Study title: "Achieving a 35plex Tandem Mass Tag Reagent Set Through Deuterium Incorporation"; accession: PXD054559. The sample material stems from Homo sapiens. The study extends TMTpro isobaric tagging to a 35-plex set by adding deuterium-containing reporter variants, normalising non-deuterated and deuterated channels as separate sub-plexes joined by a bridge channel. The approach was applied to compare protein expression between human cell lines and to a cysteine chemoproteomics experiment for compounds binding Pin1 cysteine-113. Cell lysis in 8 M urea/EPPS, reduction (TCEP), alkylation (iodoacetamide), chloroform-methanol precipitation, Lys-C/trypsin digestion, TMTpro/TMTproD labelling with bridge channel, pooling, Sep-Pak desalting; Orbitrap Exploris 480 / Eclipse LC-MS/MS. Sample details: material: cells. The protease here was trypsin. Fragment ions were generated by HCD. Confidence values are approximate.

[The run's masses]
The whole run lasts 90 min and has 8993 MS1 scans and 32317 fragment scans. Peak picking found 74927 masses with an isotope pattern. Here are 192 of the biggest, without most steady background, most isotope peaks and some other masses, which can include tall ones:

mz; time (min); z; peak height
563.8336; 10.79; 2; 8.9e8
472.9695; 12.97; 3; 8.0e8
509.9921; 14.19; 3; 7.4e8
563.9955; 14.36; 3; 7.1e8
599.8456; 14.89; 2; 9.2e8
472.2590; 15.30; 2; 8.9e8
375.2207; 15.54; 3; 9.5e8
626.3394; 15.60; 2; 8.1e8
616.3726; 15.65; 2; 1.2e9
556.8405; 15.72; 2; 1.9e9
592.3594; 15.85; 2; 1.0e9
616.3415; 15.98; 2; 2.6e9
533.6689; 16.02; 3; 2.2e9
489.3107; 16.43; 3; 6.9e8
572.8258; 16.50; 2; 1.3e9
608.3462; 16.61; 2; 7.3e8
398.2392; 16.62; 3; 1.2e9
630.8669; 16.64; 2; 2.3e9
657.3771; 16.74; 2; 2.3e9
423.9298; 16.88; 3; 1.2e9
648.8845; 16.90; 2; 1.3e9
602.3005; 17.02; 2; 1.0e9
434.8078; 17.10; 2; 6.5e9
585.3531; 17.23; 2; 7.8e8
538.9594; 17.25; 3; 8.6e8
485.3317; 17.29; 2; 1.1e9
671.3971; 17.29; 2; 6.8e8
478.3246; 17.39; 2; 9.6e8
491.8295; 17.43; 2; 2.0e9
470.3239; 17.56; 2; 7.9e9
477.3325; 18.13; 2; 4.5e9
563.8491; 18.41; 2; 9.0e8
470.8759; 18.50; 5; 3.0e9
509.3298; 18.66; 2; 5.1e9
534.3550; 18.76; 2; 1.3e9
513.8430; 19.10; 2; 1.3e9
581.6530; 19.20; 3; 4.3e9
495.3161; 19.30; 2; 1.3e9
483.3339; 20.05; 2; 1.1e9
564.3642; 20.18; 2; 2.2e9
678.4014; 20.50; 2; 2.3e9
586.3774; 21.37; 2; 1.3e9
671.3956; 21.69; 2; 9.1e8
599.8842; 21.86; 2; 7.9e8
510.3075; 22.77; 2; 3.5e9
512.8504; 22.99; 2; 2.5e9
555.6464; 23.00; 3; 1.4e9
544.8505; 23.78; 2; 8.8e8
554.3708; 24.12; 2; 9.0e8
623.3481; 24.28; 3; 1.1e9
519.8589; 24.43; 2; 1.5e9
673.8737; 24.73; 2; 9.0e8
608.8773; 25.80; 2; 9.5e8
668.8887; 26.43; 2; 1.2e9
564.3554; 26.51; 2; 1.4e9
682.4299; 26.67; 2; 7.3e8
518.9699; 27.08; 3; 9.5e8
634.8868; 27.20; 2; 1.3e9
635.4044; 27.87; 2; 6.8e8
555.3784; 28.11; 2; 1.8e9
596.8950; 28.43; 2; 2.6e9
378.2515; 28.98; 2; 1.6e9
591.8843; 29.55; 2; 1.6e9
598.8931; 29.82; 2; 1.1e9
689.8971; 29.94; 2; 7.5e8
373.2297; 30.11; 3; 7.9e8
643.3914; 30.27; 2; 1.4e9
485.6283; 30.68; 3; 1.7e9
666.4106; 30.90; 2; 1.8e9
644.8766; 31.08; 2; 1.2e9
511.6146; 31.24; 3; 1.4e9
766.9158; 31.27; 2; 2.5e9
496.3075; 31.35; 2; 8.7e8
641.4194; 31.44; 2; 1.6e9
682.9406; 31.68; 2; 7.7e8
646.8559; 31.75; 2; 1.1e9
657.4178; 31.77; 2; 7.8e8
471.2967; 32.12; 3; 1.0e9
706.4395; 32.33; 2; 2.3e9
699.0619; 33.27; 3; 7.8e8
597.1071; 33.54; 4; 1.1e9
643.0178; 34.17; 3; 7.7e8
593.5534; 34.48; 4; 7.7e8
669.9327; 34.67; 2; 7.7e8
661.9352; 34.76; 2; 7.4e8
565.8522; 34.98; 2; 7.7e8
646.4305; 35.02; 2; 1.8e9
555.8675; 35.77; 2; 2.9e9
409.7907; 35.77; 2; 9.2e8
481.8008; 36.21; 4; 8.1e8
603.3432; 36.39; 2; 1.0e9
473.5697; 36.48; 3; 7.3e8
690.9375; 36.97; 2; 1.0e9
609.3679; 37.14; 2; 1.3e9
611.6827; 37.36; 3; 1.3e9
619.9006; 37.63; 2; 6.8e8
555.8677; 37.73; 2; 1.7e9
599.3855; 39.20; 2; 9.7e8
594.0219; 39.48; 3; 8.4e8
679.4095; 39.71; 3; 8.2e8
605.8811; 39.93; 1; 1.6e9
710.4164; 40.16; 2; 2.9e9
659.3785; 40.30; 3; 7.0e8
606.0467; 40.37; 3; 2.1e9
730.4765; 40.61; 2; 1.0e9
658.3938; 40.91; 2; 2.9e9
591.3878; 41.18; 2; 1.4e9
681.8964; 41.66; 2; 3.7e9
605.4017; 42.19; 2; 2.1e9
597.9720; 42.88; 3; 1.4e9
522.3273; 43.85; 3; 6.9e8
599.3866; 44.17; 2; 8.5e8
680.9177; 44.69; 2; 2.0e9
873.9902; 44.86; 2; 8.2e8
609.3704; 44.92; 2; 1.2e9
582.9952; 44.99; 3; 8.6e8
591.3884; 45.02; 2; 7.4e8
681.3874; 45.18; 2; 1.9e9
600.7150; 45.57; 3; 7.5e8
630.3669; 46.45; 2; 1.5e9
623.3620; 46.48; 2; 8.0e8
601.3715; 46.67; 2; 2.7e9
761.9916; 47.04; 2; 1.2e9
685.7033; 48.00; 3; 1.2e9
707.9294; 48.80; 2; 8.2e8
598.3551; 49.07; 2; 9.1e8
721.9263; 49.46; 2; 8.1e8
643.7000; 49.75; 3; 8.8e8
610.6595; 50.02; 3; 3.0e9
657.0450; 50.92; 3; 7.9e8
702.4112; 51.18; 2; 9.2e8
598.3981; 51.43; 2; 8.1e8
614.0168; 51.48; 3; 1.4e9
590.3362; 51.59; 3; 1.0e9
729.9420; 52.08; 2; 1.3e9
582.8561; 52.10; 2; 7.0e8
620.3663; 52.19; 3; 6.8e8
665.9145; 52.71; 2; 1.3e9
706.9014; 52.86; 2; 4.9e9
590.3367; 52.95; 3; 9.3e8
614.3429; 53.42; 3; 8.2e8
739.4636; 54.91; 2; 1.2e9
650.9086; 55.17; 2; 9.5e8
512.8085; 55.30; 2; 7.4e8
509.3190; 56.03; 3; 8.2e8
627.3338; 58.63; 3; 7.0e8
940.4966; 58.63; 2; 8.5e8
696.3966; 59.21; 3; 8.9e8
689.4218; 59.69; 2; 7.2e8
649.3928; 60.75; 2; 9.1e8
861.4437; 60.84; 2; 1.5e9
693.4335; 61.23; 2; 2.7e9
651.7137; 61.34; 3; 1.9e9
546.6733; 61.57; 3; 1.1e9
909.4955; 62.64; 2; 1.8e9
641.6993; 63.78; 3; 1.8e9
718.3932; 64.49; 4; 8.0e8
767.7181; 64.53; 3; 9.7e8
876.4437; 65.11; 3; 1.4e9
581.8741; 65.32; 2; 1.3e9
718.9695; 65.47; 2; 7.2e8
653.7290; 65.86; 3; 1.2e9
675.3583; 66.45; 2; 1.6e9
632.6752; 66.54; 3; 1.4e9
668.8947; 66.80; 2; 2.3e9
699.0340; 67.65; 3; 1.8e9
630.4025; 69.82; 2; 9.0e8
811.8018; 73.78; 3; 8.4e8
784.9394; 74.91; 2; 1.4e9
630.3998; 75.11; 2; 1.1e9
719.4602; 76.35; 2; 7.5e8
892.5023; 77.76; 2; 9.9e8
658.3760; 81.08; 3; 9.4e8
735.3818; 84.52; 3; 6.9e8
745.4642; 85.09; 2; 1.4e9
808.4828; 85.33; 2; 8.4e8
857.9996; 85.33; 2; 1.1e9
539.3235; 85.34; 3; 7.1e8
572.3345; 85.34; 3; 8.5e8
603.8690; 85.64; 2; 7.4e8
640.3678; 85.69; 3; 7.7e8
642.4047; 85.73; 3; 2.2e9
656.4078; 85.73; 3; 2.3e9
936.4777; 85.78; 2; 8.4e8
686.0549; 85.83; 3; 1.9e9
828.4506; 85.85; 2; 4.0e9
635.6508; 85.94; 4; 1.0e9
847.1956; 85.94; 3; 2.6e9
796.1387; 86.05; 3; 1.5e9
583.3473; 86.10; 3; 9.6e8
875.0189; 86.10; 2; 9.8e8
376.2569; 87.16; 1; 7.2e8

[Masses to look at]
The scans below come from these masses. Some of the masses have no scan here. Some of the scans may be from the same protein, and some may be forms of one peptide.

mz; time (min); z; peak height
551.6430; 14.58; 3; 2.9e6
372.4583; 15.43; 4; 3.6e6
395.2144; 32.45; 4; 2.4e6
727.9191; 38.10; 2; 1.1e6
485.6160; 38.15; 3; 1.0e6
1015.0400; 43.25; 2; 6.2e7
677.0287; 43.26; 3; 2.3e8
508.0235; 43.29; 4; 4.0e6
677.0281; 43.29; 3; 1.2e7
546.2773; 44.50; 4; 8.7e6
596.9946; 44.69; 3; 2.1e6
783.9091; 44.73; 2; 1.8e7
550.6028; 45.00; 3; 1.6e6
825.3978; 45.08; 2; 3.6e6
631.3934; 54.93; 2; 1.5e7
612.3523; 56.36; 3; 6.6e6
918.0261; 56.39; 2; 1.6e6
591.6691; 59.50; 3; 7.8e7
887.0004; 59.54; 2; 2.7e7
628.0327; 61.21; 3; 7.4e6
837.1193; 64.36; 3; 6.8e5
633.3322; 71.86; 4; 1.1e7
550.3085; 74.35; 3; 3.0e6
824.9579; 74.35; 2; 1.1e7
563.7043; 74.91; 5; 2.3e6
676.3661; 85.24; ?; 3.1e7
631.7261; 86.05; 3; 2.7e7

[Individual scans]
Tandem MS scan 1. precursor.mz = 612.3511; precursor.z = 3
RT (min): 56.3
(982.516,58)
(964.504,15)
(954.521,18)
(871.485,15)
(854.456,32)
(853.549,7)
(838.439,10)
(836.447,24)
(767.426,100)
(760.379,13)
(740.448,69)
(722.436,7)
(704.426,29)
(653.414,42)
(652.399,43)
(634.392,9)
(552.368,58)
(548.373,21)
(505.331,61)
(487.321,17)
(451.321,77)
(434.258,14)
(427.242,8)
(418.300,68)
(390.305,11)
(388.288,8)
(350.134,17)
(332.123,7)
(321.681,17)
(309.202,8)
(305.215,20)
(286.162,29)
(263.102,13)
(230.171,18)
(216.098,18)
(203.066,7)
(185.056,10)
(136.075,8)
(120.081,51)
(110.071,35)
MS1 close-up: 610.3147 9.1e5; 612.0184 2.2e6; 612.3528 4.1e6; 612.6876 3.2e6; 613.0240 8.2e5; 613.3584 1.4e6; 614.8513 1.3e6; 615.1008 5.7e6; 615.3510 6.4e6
Annotation: y1 +K[TMTpro] (451.321), y2 +T (552.368), y3 +T (653.414), y4 +S (740.448), b1 +[TMTpro]-I (418.300), b2 +S (505.331), b3 +F (652.399), b4 +D (767.426), b5 +S (854.456), b6 +Q (982.516), y4-H2O (722.436), b2-H2O (487.321), b3-H2O (634.392), b5-H2O (836.447), b6-H2O (964.504), a1 (390.305), a6 (954.521), internal DS-H2O (185.056), internal DS (203.066), internal SQ (216.098), internal FD (263.102), internal SFD-H2O (332.123), internal SFD (350.134), imm. F (120.081), tag ion (305.215)
Top hit: [TMTpro]-ISFDSQISTTK[TMTpro]
Certainty: confident
Protein: Laminin subunit alpha-5 (LAMA5, O15230)

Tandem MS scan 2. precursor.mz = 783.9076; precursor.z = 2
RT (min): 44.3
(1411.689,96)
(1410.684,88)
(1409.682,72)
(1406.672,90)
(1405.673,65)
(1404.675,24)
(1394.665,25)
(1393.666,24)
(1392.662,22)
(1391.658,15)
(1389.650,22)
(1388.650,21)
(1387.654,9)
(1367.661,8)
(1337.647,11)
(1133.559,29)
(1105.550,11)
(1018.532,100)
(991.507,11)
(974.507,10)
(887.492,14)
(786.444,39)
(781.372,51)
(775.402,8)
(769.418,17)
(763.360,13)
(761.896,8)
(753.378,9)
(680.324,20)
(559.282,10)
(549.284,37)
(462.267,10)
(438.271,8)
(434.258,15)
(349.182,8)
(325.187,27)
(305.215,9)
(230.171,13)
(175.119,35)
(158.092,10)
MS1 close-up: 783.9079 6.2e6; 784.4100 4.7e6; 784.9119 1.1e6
Annotation: y1 +R (175.119), y3 +SS (349.182), y4 +L (462.267), y7 +PLN (786.444), y8 +T (887.492), y9 +M (1018.532), y10 +D (1133.559), b1 +[TMTpro]-E (434.258), b2 +D (549.284), b3 +M (680.324), b4 +T (781.372), b6 +PL (991.507), b7 +N (1105.550), y1-NH3 (158.092), y5-NH3 (559.282), y7-NH3 (769.418), b4-H2O (763.360), a4 (753.378), parent-NH3++ (775.402), internal PLN (325.187), internal PLNL (438.271), tag ion (305.215)
Top hit: [TMTpro]-EDMTPLNLSSR
Certainty: confident
Protein: Protein Wiz (WIZ, O95785)

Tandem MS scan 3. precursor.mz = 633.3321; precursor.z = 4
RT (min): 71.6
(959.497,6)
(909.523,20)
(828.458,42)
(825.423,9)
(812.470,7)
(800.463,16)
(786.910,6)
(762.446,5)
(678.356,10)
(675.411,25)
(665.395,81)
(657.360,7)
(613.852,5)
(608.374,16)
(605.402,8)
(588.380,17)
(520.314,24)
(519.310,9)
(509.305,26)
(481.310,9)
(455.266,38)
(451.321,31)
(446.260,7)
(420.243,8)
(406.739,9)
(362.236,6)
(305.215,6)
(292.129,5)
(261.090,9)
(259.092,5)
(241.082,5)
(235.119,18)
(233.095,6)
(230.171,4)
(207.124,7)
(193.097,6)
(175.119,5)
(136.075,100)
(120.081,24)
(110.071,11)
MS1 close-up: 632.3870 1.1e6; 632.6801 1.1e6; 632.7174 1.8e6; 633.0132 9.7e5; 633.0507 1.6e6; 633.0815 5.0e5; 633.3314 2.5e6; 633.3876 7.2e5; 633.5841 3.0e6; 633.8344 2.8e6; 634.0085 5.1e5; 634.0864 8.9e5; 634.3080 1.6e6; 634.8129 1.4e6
Annotation: y1 +K[TMTpro] (451.321), y2 +H (588.380), y3 +S (675.411), y4 +H (812.470), y4++ (406.739), y5 +P (909.523), y5++ (455.266), y8++ +GFL (613.852), b1 +[TMTpro]-G (362.236), b2 +F (509.305), b3 +V (608.374), b4 +G (665.395), b5 +Y (828.458), b6 +M (959.497), y5-H2O++ (446.260), a2 (481.310), a5 (800.463), internal PH-CO (207.124), internal ME-CO (233.095), internal PH (235.119), internal EE-H2O (241.082), internal EE (259.092), internal ME (261.090), internal SGF (292.129), imm. H (110.071), imm. F (120.081), imm. Y (136.075), tag ion (305.215)
Top hit: [TMTpro]-GFVGYMEESGFLPHSHK[TMTpro]
Certainty: confident
Protein: Transmembrane 9 superfamily member 1 (TM9SF1, O15321)

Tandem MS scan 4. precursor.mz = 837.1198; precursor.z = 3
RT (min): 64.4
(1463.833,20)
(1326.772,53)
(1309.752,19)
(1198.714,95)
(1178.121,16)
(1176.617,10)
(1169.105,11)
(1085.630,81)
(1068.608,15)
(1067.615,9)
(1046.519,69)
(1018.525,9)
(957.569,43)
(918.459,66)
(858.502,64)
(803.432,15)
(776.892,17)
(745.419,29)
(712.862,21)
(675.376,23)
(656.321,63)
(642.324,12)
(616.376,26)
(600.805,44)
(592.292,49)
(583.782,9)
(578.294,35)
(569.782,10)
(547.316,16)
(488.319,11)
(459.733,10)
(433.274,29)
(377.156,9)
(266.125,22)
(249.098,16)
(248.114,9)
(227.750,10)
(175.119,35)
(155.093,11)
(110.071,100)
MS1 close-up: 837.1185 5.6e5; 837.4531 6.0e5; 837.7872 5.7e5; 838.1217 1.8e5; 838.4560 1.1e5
Annotation: y1 +R (175.119), y4 +SIL (488.319), y5 +Q (616.376), y6 +E (745.419), y7 +L (858.502), y8 +V (957.569), y9 +Q (1085.630), y10 +I (1198.714), y11 +Q (1326.772), y12 +H (1463.833), b1 +[TMTpro]-Q (433.274), b2 +N (547.316), b3 +Q (675.376), b4 +Q (803.432), b5 +D (918.459), b6 +Q (1046.519), b7++ +H (592.292), b8++ +Q (656.321), b9++ +I (712.862), b10++ +Q (776.892), y9-H2O (1067.615), y9-NH3 (1068.608), y11-NH3 (1309.752), b7-NH3++ (583.782), a6 (1018.525), internal QH (266.125), imm. H (110.071)
Top hit: [TMTpro]-QNQQDQHQIQVLEQSILR
Certainty: confident
Protein: Palmdelphin (PALMD, Q9NP74)

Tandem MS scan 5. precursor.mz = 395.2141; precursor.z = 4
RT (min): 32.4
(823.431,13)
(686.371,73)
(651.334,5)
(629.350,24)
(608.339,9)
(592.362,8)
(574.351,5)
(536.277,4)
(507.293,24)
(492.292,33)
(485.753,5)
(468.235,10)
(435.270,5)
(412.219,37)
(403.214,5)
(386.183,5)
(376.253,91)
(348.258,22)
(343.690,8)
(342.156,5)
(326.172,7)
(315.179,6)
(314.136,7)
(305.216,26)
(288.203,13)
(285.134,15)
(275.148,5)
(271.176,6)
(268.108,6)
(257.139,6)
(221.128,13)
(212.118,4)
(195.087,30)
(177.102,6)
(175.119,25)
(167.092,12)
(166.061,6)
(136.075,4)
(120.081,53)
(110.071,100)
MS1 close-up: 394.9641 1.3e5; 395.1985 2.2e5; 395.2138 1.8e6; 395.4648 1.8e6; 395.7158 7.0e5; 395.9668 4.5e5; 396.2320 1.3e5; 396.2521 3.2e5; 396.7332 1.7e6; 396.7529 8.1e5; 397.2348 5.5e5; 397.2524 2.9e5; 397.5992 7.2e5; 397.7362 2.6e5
Annotation: y1 +R (175.119), y2 +L (288.203), y3 +F (435.270), y4 +G (492.292), y5 +H (629.350), y5++ (315.179), y6 +G (686.371), y6++ (343.690), y7 +H (823.431), y7++ (412.219), y7+++ (275.148), y8++ +F (485.753), y9++ +T (536.277), b1 +[TMTpro]-A (376.253), b2 +M (507.293), b3 +T (608.339), y2-NH3 (271.176), a1 (348.258), internal HG-CO (167.092), internal HG (195.087), internal FH-CO (257.139), internal FH (285.134), internal FHG (342.156), internal TFH (386.183), imm. H (110.071), imm. F (120.081), tag ion (305.216)
Top hit: [TMTpro]-AMTFHGHGFLR
Certainty: confident
Protein: Laminin subunit alpha-5 (LAMA5, O15230)

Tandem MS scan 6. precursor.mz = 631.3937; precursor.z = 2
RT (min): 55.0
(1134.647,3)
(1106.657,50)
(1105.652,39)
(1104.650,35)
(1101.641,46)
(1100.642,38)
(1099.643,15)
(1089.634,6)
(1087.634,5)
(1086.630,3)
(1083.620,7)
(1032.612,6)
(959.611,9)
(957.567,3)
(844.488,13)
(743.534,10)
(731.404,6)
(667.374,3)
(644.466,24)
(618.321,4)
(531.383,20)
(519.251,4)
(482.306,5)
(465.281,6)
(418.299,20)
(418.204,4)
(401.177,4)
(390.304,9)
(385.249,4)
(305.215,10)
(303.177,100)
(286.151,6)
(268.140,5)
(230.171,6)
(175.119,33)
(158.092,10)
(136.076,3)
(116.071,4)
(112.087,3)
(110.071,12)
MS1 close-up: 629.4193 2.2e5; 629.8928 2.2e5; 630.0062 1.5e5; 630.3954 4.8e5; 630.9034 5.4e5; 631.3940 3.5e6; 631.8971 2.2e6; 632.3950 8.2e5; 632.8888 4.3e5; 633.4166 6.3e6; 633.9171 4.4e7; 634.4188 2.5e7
Annotation: y1 +R (175.119), y3 +GA (303.177), y4 +D (418.204), y5 +T (519.251), y6 +V (618.321), y7 +L (731.404), y8 +L (844.488), b1 +[TMTpro]-I (418.299), b2 +L (531.383), b3 +L (644.466), b4 +V (743.534), b6 +TD (959.611), y1-NH3 (158.092), y3-NH3 (286.151), y4-NH3 (401.177), a1 (390.304), imm. R-NH3 (112.087), tag ion (305.215)
Top hit: [TMTpro]-ILLVTDGAR
Certainty: confident
Protein: Laminin subunit alpha-5 (LAMA5, O15230)

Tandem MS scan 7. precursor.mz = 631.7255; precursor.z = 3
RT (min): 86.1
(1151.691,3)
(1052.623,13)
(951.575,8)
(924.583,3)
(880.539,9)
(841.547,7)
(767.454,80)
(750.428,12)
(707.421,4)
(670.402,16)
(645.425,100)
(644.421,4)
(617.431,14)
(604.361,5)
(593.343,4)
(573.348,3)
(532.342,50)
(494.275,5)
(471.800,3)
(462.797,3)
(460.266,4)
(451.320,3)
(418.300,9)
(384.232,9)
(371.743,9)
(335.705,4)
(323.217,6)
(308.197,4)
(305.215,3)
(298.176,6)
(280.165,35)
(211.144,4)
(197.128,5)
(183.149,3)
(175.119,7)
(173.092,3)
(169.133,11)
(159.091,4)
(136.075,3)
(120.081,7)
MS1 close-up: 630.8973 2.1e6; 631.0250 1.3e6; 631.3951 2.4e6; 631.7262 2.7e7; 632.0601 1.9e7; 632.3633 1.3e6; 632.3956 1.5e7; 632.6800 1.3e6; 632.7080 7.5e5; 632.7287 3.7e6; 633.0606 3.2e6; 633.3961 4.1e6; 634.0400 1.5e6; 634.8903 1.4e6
Annotation: y1 +R (175.119), y3 +WV (460.266), y4 +L (573.348), y5 +P (670.402), y5++ (335.705), y6 +P (767.454), y6++ (384.232), y7 +L (880.539), y8 +A (951.575), y9 +T (1052.623), y10 +V (1151.691), b1 +[TMTpro]-I (418.300), b2 +N (532.342), b3 +L (645.425), b5 +PV (841.547), y6-NH3 (750.428), b6-H2O (924.583), a3 (617.431), internal PV-CO (169.133), internal TA (173.092), internal LP-CO (183.149), internal PV (197.128), internal LP (211.144), internal PVT-H2O (280.165), internal PVT (298.176), internal LPP (308.197), internal PPLW (494.275), internal PPLWV (593.343), imm. W (159.091), tag ion (305.215)
Top hit: [TMTpro]-INLPVTALPPLWVR
Certainty: confident
Protein: Protein zwilch homolog (ZWILCH, Q9H900)

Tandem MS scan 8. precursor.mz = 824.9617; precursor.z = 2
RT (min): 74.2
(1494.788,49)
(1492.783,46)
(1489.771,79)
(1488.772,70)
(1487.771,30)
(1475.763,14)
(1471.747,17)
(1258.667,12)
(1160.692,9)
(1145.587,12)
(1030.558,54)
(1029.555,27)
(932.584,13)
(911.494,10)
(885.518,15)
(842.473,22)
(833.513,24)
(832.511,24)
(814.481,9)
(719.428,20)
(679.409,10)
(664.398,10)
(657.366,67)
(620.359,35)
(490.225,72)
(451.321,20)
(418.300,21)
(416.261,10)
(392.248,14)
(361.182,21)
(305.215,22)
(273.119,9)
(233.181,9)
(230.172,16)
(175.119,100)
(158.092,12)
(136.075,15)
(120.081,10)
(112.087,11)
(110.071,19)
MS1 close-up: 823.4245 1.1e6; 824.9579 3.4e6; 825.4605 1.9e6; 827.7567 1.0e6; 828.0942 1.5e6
Annotation: y1 +R (175.119), y3 +AD (361.182), y4 +E (490.225), y9 (1029.555), b1 +[TMTpro]-S (392.248), b3 +LD (620.359), b4 +V (719.428), b5 +L (832.511), y1-NH3 (158.092), y2-NH3 (273.119), imm. R-NH3 (112.087), tag ion (305.215), b5 isotope (833.513)
Top hit: [TMTpro]-SLDVLVLDEADR
Certainty: confident
Protein: ATP-dependent RNA helicase DDX55 (DDX55, Q8NHQ9)

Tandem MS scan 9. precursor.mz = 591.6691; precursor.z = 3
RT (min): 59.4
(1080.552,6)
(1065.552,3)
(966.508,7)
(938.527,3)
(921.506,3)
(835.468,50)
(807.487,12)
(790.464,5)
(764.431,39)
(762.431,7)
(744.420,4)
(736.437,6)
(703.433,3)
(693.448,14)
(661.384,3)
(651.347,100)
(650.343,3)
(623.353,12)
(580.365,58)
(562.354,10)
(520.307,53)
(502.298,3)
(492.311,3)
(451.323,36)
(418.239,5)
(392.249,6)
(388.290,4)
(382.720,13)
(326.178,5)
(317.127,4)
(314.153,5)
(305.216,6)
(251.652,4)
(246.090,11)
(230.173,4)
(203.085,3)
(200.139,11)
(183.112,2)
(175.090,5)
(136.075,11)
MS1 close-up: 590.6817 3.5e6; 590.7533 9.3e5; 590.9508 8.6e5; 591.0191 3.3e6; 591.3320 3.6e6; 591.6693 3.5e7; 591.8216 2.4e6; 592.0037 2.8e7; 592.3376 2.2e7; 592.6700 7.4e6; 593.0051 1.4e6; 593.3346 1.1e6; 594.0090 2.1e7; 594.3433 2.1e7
Annotation: y1 +K[TMTpro] (451.323), y2 +E (580.365), y3 +I (693.448), y4 +N (807.487), y5 +M (938.527), b1 +[TMTpro]-S (392.249), b2 +Q (520.307), b3 +M (651.347), b4 +L (764.431), b5 +A (835.468), b6 +M (966.508), b7 +N (1080.552), y2-H2O (562.354), y4-NH3 (790.464), y5-NH3 (921.506), b2-H2O (502.298), a2 (492.311), a3 (623.353), a4 (736.437), internal AM-CO (175.090), internal AM (203.085), internal MN (246.090), internal AMN (317.127), tag ion (305.216)
Top hit: [TMTpro]-SQMLAMNIEK[TMTpro]
Certainty: confident
Protein: Eukaryotic translation initiation factor 3 subunit E (EIF3E, P60228)

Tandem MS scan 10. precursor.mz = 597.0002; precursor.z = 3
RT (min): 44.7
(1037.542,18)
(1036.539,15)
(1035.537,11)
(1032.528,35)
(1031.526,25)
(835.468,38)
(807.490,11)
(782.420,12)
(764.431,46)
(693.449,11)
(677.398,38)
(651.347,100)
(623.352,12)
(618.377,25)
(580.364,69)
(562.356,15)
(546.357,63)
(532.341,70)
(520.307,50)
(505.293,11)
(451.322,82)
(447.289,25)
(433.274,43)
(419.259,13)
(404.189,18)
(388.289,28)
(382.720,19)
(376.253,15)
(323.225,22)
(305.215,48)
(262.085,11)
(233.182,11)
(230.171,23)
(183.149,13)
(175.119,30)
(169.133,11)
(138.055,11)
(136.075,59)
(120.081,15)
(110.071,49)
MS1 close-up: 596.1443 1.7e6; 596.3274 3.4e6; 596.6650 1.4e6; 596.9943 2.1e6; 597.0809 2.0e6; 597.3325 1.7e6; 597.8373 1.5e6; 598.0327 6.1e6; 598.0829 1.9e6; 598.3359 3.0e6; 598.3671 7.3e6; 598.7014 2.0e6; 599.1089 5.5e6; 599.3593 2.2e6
Relative to scan 9, this peptide measures about 15.99 Da heavier. Shared peaks include scan 9's b2, b3, b4, b5, y1, y2, y3 and y4.
Annotation: y1 +K[TMTpro] (451.322), y2 +E (580.364), y3 +I (693.449), y4 +N (807.490), b2 +[TMTpro]-SQ (520.307), b3 +M (651.347), b4 +L (764.431), b5 +A (835.468), y2-H2O (562.356), a3 (623.352), tag ion (305.215)
Top hit: [TMTpro]-SQMLAM[Oxidation]NIEK[TMTpro]
Certainty: confident
Protein: Eukaryotic translation initiation factor 3 subunit E (EIF3E, P60228)

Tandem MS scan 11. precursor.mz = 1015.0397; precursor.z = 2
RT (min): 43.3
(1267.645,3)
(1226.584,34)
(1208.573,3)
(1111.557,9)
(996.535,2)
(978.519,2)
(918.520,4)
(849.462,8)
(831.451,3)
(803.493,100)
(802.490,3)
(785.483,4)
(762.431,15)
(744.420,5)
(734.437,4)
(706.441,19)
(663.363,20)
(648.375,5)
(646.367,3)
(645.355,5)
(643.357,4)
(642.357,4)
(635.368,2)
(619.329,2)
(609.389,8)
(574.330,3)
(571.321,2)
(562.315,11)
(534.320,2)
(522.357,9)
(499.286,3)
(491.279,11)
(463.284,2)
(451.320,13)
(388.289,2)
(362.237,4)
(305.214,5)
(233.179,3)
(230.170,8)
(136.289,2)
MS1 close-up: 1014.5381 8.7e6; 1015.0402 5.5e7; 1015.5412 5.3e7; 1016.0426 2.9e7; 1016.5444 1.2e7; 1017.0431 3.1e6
Annotation: y1 +K[TMTpro] (451.320), y2 +A (522.357), y3 +S (609.389), y4 +P (706.441), y5 +P (803.493), y6 +D (918.520), y9 +SFD (1267.645), b1 +[TMTpro]-G (362.237), b2 +E (491.279), b3 +A (562.315), b4 +T (663.363), b5 +V (762.431), b6 +S (849.462), b7 +F (996.535), b8 +D (1111.557), b9 +D (1226.584), y5-H2O (785.483), b4-H2O (645.355), b5-H2O (744.420), b6-H2O (831.451), b7-H2O (978.519), b9-H2O (1208.573), a2 (463.284), a3 (534.320), a4 (635.368), a5 (734.437), tag ion (305.214)
Top hit: [TMTpro]-GEATVSFDDPPSAK[TMTpro]
Certainty: confident
Protein: RNA-binding protein FUS (FUS, P35637) (or a close relative)

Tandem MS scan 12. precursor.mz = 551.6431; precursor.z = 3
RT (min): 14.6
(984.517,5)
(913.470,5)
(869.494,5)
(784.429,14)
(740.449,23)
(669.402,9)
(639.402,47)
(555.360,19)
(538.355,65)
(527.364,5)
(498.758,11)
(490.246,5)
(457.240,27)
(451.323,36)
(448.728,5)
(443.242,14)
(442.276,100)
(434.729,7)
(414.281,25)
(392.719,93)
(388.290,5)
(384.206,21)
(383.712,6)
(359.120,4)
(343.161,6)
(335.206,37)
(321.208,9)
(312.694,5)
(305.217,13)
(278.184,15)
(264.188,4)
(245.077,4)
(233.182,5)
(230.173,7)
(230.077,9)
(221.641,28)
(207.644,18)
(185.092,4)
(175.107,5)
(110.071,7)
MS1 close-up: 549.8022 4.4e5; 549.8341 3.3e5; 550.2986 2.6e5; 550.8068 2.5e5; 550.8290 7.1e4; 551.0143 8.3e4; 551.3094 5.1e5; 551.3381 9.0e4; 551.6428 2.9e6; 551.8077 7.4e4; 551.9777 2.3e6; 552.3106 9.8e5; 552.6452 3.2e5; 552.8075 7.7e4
Annotation: y1 +K[TMTpro] (451.323), y2 +S (538.355), y3 +T (639.402), y4 +T (740.449), y5 +E (869.494), y6 +D (984.517), b1 +[TMTpro]-H (442.276), b1++ (221.641), b2 +L (555.360), b2++ (278.184), b3 +N (669.402), b3++ (335.206), b4 +D (784.429), b4++ (392.719), b5 +E (913.470), b5++ (457.240), b4-H2O++ (383.712), b4-NH3++ (384.206), b5-NH3++ (448.728), b6-H2O++ (498.758), a1 (414.281), a2 (527.364), internal ND (230.077), internal DE (245.077), internal LND (343.161), internal NDE (359.120), imm. H (110.071), tag ion (305.217)
Top hit: [TMTpro]-HLNDETTSK[TMTpro]
Certainty: confident
Protein: CYFIP-related Rac1 interactor B (CYRIB, Q9NUQ9)

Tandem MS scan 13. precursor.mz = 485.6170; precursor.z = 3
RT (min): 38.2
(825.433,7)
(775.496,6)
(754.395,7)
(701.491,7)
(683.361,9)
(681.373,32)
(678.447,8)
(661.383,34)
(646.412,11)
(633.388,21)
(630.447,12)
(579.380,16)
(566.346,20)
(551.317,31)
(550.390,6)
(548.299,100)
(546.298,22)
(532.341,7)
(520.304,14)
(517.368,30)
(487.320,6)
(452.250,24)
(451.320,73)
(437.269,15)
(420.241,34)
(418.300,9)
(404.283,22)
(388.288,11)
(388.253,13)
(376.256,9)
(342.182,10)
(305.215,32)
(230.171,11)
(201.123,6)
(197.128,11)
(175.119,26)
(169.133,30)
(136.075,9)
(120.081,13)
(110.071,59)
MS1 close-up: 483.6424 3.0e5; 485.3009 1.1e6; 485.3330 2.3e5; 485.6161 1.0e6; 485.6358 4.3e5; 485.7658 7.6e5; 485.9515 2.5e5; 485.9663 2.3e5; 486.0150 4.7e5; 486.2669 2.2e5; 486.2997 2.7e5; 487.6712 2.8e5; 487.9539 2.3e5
Annotation: y1 +K[TMTpro] (451.320), y2 +D (566.346), y3 +D (681.373), b1 +[TMTpro]-D (420.241), b2 +Q (548.299), b3 +L (661.383), a2 (520.304), a3 (633.388), tag ion (305.215)
Top hit: [TMTpro]-DQLLDDK[TMTpro]
Certainty: confident
Protein: Separin (ESPL1, Q14674)
Further peaks fit a co-eluting peptide: [TMTpro]-VLIAAHGNSLR [z=3] - y1 (175.119), b2 (517.368), y5 (546.298), b3 (630.447), y6 (683.361), b4 (701.491), y7 (754.395), y8 (825.433)

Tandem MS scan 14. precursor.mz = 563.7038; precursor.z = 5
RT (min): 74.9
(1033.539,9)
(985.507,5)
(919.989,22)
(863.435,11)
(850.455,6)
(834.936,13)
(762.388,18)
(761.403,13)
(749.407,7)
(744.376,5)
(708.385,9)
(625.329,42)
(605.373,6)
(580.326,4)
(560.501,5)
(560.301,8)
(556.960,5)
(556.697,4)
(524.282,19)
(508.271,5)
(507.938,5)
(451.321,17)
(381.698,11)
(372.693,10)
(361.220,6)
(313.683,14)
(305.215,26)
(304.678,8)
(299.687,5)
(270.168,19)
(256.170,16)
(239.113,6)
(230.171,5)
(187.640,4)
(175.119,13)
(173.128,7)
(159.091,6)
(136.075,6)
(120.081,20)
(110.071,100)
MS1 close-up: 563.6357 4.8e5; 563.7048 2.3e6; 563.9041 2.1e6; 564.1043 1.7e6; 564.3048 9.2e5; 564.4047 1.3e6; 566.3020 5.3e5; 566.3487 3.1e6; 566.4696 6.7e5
Annotation: y1 +R (175.119), y3 +SV (361.220), y4 +Y (524.282), y5 +T (625.329), y6 +H (762.388), y6++ (381.698), y7 +T (863.435), y9 +GL (1033.539), b2++ +[TMTpro]-PH (270.168), b3++ +S (313.683), b11++ (761.403), b11+++ (507.938), b12++ +F (834.936), b12+++ (556.960), b14++ +LG (919.989), y6-H2O (744.376), y6-H2O++ (372.693), y9-H2O++ (508.271), b3-H2O++ (304.678), parent-NH3^5 (560.301), internal TH (239.113), imm. H (110.071), imm. F (120.081), imm. Y (136.075), tag ion (305.215), parent-NH3^5 isotope (560.501)
Top hit: [TMTpro]-PHSLDGLRPDEFLGLTHTYSVR
Certainty: confident
Protein: Transmembrane 9 superfamily member 1 (TM9SF1, O15321)

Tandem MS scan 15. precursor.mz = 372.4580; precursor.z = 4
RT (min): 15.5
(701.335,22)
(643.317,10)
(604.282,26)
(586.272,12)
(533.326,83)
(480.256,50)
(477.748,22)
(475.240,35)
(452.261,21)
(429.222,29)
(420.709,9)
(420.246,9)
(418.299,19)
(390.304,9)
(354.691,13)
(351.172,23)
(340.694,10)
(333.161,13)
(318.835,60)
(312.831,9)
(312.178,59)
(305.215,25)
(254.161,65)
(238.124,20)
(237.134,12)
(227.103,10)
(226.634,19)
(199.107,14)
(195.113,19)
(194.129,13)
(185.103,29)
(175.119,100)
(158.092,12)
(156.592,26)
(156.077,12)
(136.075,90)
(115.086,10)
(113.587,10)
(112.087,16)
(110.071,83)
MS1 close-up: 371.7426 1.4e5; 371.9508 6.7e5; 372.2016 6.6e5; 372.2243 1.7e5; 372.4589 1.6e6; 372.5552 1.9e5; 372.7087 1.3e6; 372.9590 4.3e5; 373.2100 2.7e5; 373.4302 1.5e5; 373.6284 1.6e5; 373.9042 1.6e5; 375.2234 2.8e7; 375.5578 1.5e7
Annotation: y1 +R (175.119), y2 +H (312.178), y2++ (156.592), y3 +Y (475.240), y3++ (238.124), y4 +E (604.282), y5 +P (701.335), y5++ (351.172), y6++ +R (429.222), y7++ +P (477.748), y7+++ (318.835), b1 +[TMTpro]-L (418.299), b2 +D (533.326), y1-NH3 (158.092), y4-H2O (586.272), y6-NH3++ (420.709), a1 (390.304), internal PE-CO (199.107), internal PE (227.103), internal PR (254.161), internal PRPE (480.256), internal PRPEY (643.317), imm. H (110.071), imm. R-NH3 (112.087), imm. Y (136.075), tag ion (305.215)
Top hit: [TMTpro]-LDPRPEYHR
Certainty: confident
Protein: Gephyrin (GPHN, Q9NQX3)

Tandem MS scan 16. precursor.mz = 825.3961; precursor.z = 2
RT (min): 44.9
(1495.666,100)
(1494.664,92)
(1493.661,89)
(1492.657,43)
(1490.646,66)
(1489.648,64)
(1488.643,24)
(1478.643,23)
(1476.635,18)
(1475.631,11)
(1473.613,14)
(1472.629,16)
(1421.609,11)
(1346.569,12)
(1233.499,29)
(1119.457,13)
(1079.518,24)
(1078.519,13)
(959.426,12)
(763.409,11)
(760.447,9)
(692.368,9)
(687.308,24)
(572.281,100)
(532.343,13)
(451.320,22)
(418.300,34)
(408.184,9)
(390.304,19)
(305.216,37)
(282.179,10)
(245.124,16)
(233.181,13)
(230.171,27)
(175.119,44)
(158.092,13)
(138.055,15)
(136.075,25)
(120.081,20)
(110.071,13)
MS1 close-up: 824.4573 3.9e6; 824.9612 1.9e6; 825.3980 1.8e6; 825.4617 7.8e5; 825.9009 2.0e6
Annotation: y1 +R (175.119), y4 +FYS (572.281), y5 +D (687.308), b1 +[TMTpro]-L (418.300), b2 +N (532.343), b3 +C[Carbamidomethyl] (692.368), b4 +A (763.409), b7 +AED (1078.519), y1-NH3 (158.092), y2-NH3 (245.124), y3-NH3 (408.184), a1 (390.304), imm. F (120.081), imm. Y (136.075), tag ion (305.216)
Top hit: [TMTpro]-LNC[Carbamidomethyl]AAEDFYSR
Certainty: confident
Protein: Protein zwilch homolog (ZWILCH, Q9H900)

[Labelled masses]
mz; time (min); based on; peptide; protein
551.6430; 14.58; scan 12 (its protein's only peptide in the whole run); [TMTpro]-HLNDETTSK[TMTpro]; CYRIB (rests on one peptide)
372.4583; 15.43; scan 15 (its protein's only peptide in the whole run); [TMTpro]-LDPRPEYHR; GPHN (rests on one peptide)
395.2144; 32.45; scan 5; [TMTpro]-AMTFHGHGFLR; LAMA5
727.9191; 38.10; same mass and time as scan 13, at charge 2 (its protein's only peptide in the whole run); [TMTpro]-DQLLDDK[TMTpro]; ESPL1 (rests on one peptide)
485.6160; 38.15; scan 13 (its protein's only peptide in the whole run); [TMTpro]-DQLLDDK[TMTpro]; ESPL1 (rests on one peptide)
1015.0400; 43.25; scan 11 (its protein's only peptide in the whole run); [TMTpro]-GEATVSFDDPPSAK[TMTpro]; FUS (or a close relative) (rests on one peptide)
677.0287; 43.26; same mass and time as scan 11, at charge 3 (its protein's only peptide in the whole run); [TMTpro]-GEATVSFDDPPSAK[TMTpro]; FUS (or a close relative) (rests on one peptide)
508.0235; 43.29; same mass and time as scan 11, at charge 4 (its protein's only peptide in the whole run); [TMTpro]-GEATVSFDDPPSAK[TMTpro]; FUS (or a close relative) (rests on one peptide)
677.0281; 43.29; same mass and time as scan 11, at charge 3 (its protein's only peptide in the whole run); [TMTpro]-GEATVSFDDPPSAK[TMTpro]; FUS (or a close relative) (rests on one peptide)
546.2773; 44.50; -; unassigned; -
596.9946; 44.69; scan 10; [TMTpro]-SQMLAM[Oxidation]NIEK[TMTpro]; EIF3E
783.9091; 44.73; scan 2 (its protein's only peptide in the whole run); [TMTpro]-EDMTPLNLSSR; WIZ (rests on one peptide)
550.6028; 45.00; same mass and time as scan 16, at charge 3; [TMTpro]-LNC[Carbamidomethyl]AAEDFYSR; ZWILCH
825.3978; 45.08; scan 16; [TMTpro]-LNC[Carbamidomethyl]AAEDFYSR; ZWILCH
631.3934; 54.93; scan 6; [TMTpro]-ILLVTDGAR; LAMA5
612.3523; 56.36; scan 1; [TMTpro]-ISFDSQISTTK[TMTpro]; LAMA5
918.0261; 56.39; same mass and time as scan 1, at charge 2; [TMTpro]-ISFDSQISTTK[TMTpro]; LAMA5
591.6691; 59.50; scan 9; [TMTpro]-SQMLAMNIEK[TMTpro]; EIF3E
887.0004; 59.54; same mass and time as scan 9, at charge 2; [TMTpro]-SQMLAMNIEK[TMTpro]; EIF3E
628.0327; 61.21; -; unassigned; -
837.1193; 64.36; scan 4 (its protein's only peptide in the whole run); [TMTpro]-QNQQDQHQIQVLEQSILR; PALMD (rests on one peptide)
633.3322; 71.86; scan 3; [TMTpro]-GFVGYMEESGFLPHSHK[TMTpro]; TM9SF1
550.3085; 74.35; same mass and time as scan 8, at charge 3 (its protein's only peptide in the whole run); [TMTpro]-SLDVLVLDEADR; DDX55 (rests on one peptide)
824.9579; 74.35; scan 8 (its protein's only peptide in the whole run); [TMTpro]-SLDVLVLDEADR; DDX55 (rests on one peptide)
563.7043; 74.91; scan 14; [TMTpro]-PHSLDGLRPDEFLGLTHTYSVR; TM9SF1
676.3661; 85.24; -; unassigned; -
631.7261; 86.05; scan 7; [TMTpro]-INLPVTALPPLWVR; ZWILCH

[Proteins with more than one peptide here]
- Scans 1, 5 and 6: 3 peptides of Laminin subunit alpha-5 (LAMA5, O15230). These scans cover residues 2954-2964, 3124-3134 and 3437-3445 of its 3695 residues.
- Scans 3 and 14: 2 peptides of Transmembrane 9 superfamily member 1 (TM9SF1, O15321). These scans cover residues 140-156 and 186-207 of its 606 residues.
- Scans 7 and 16: 2 peptides of Protein zwilch homolog (ZWILCH, Q9H900). These scans cover residues 5-15 and 126-139 of its 591 residues.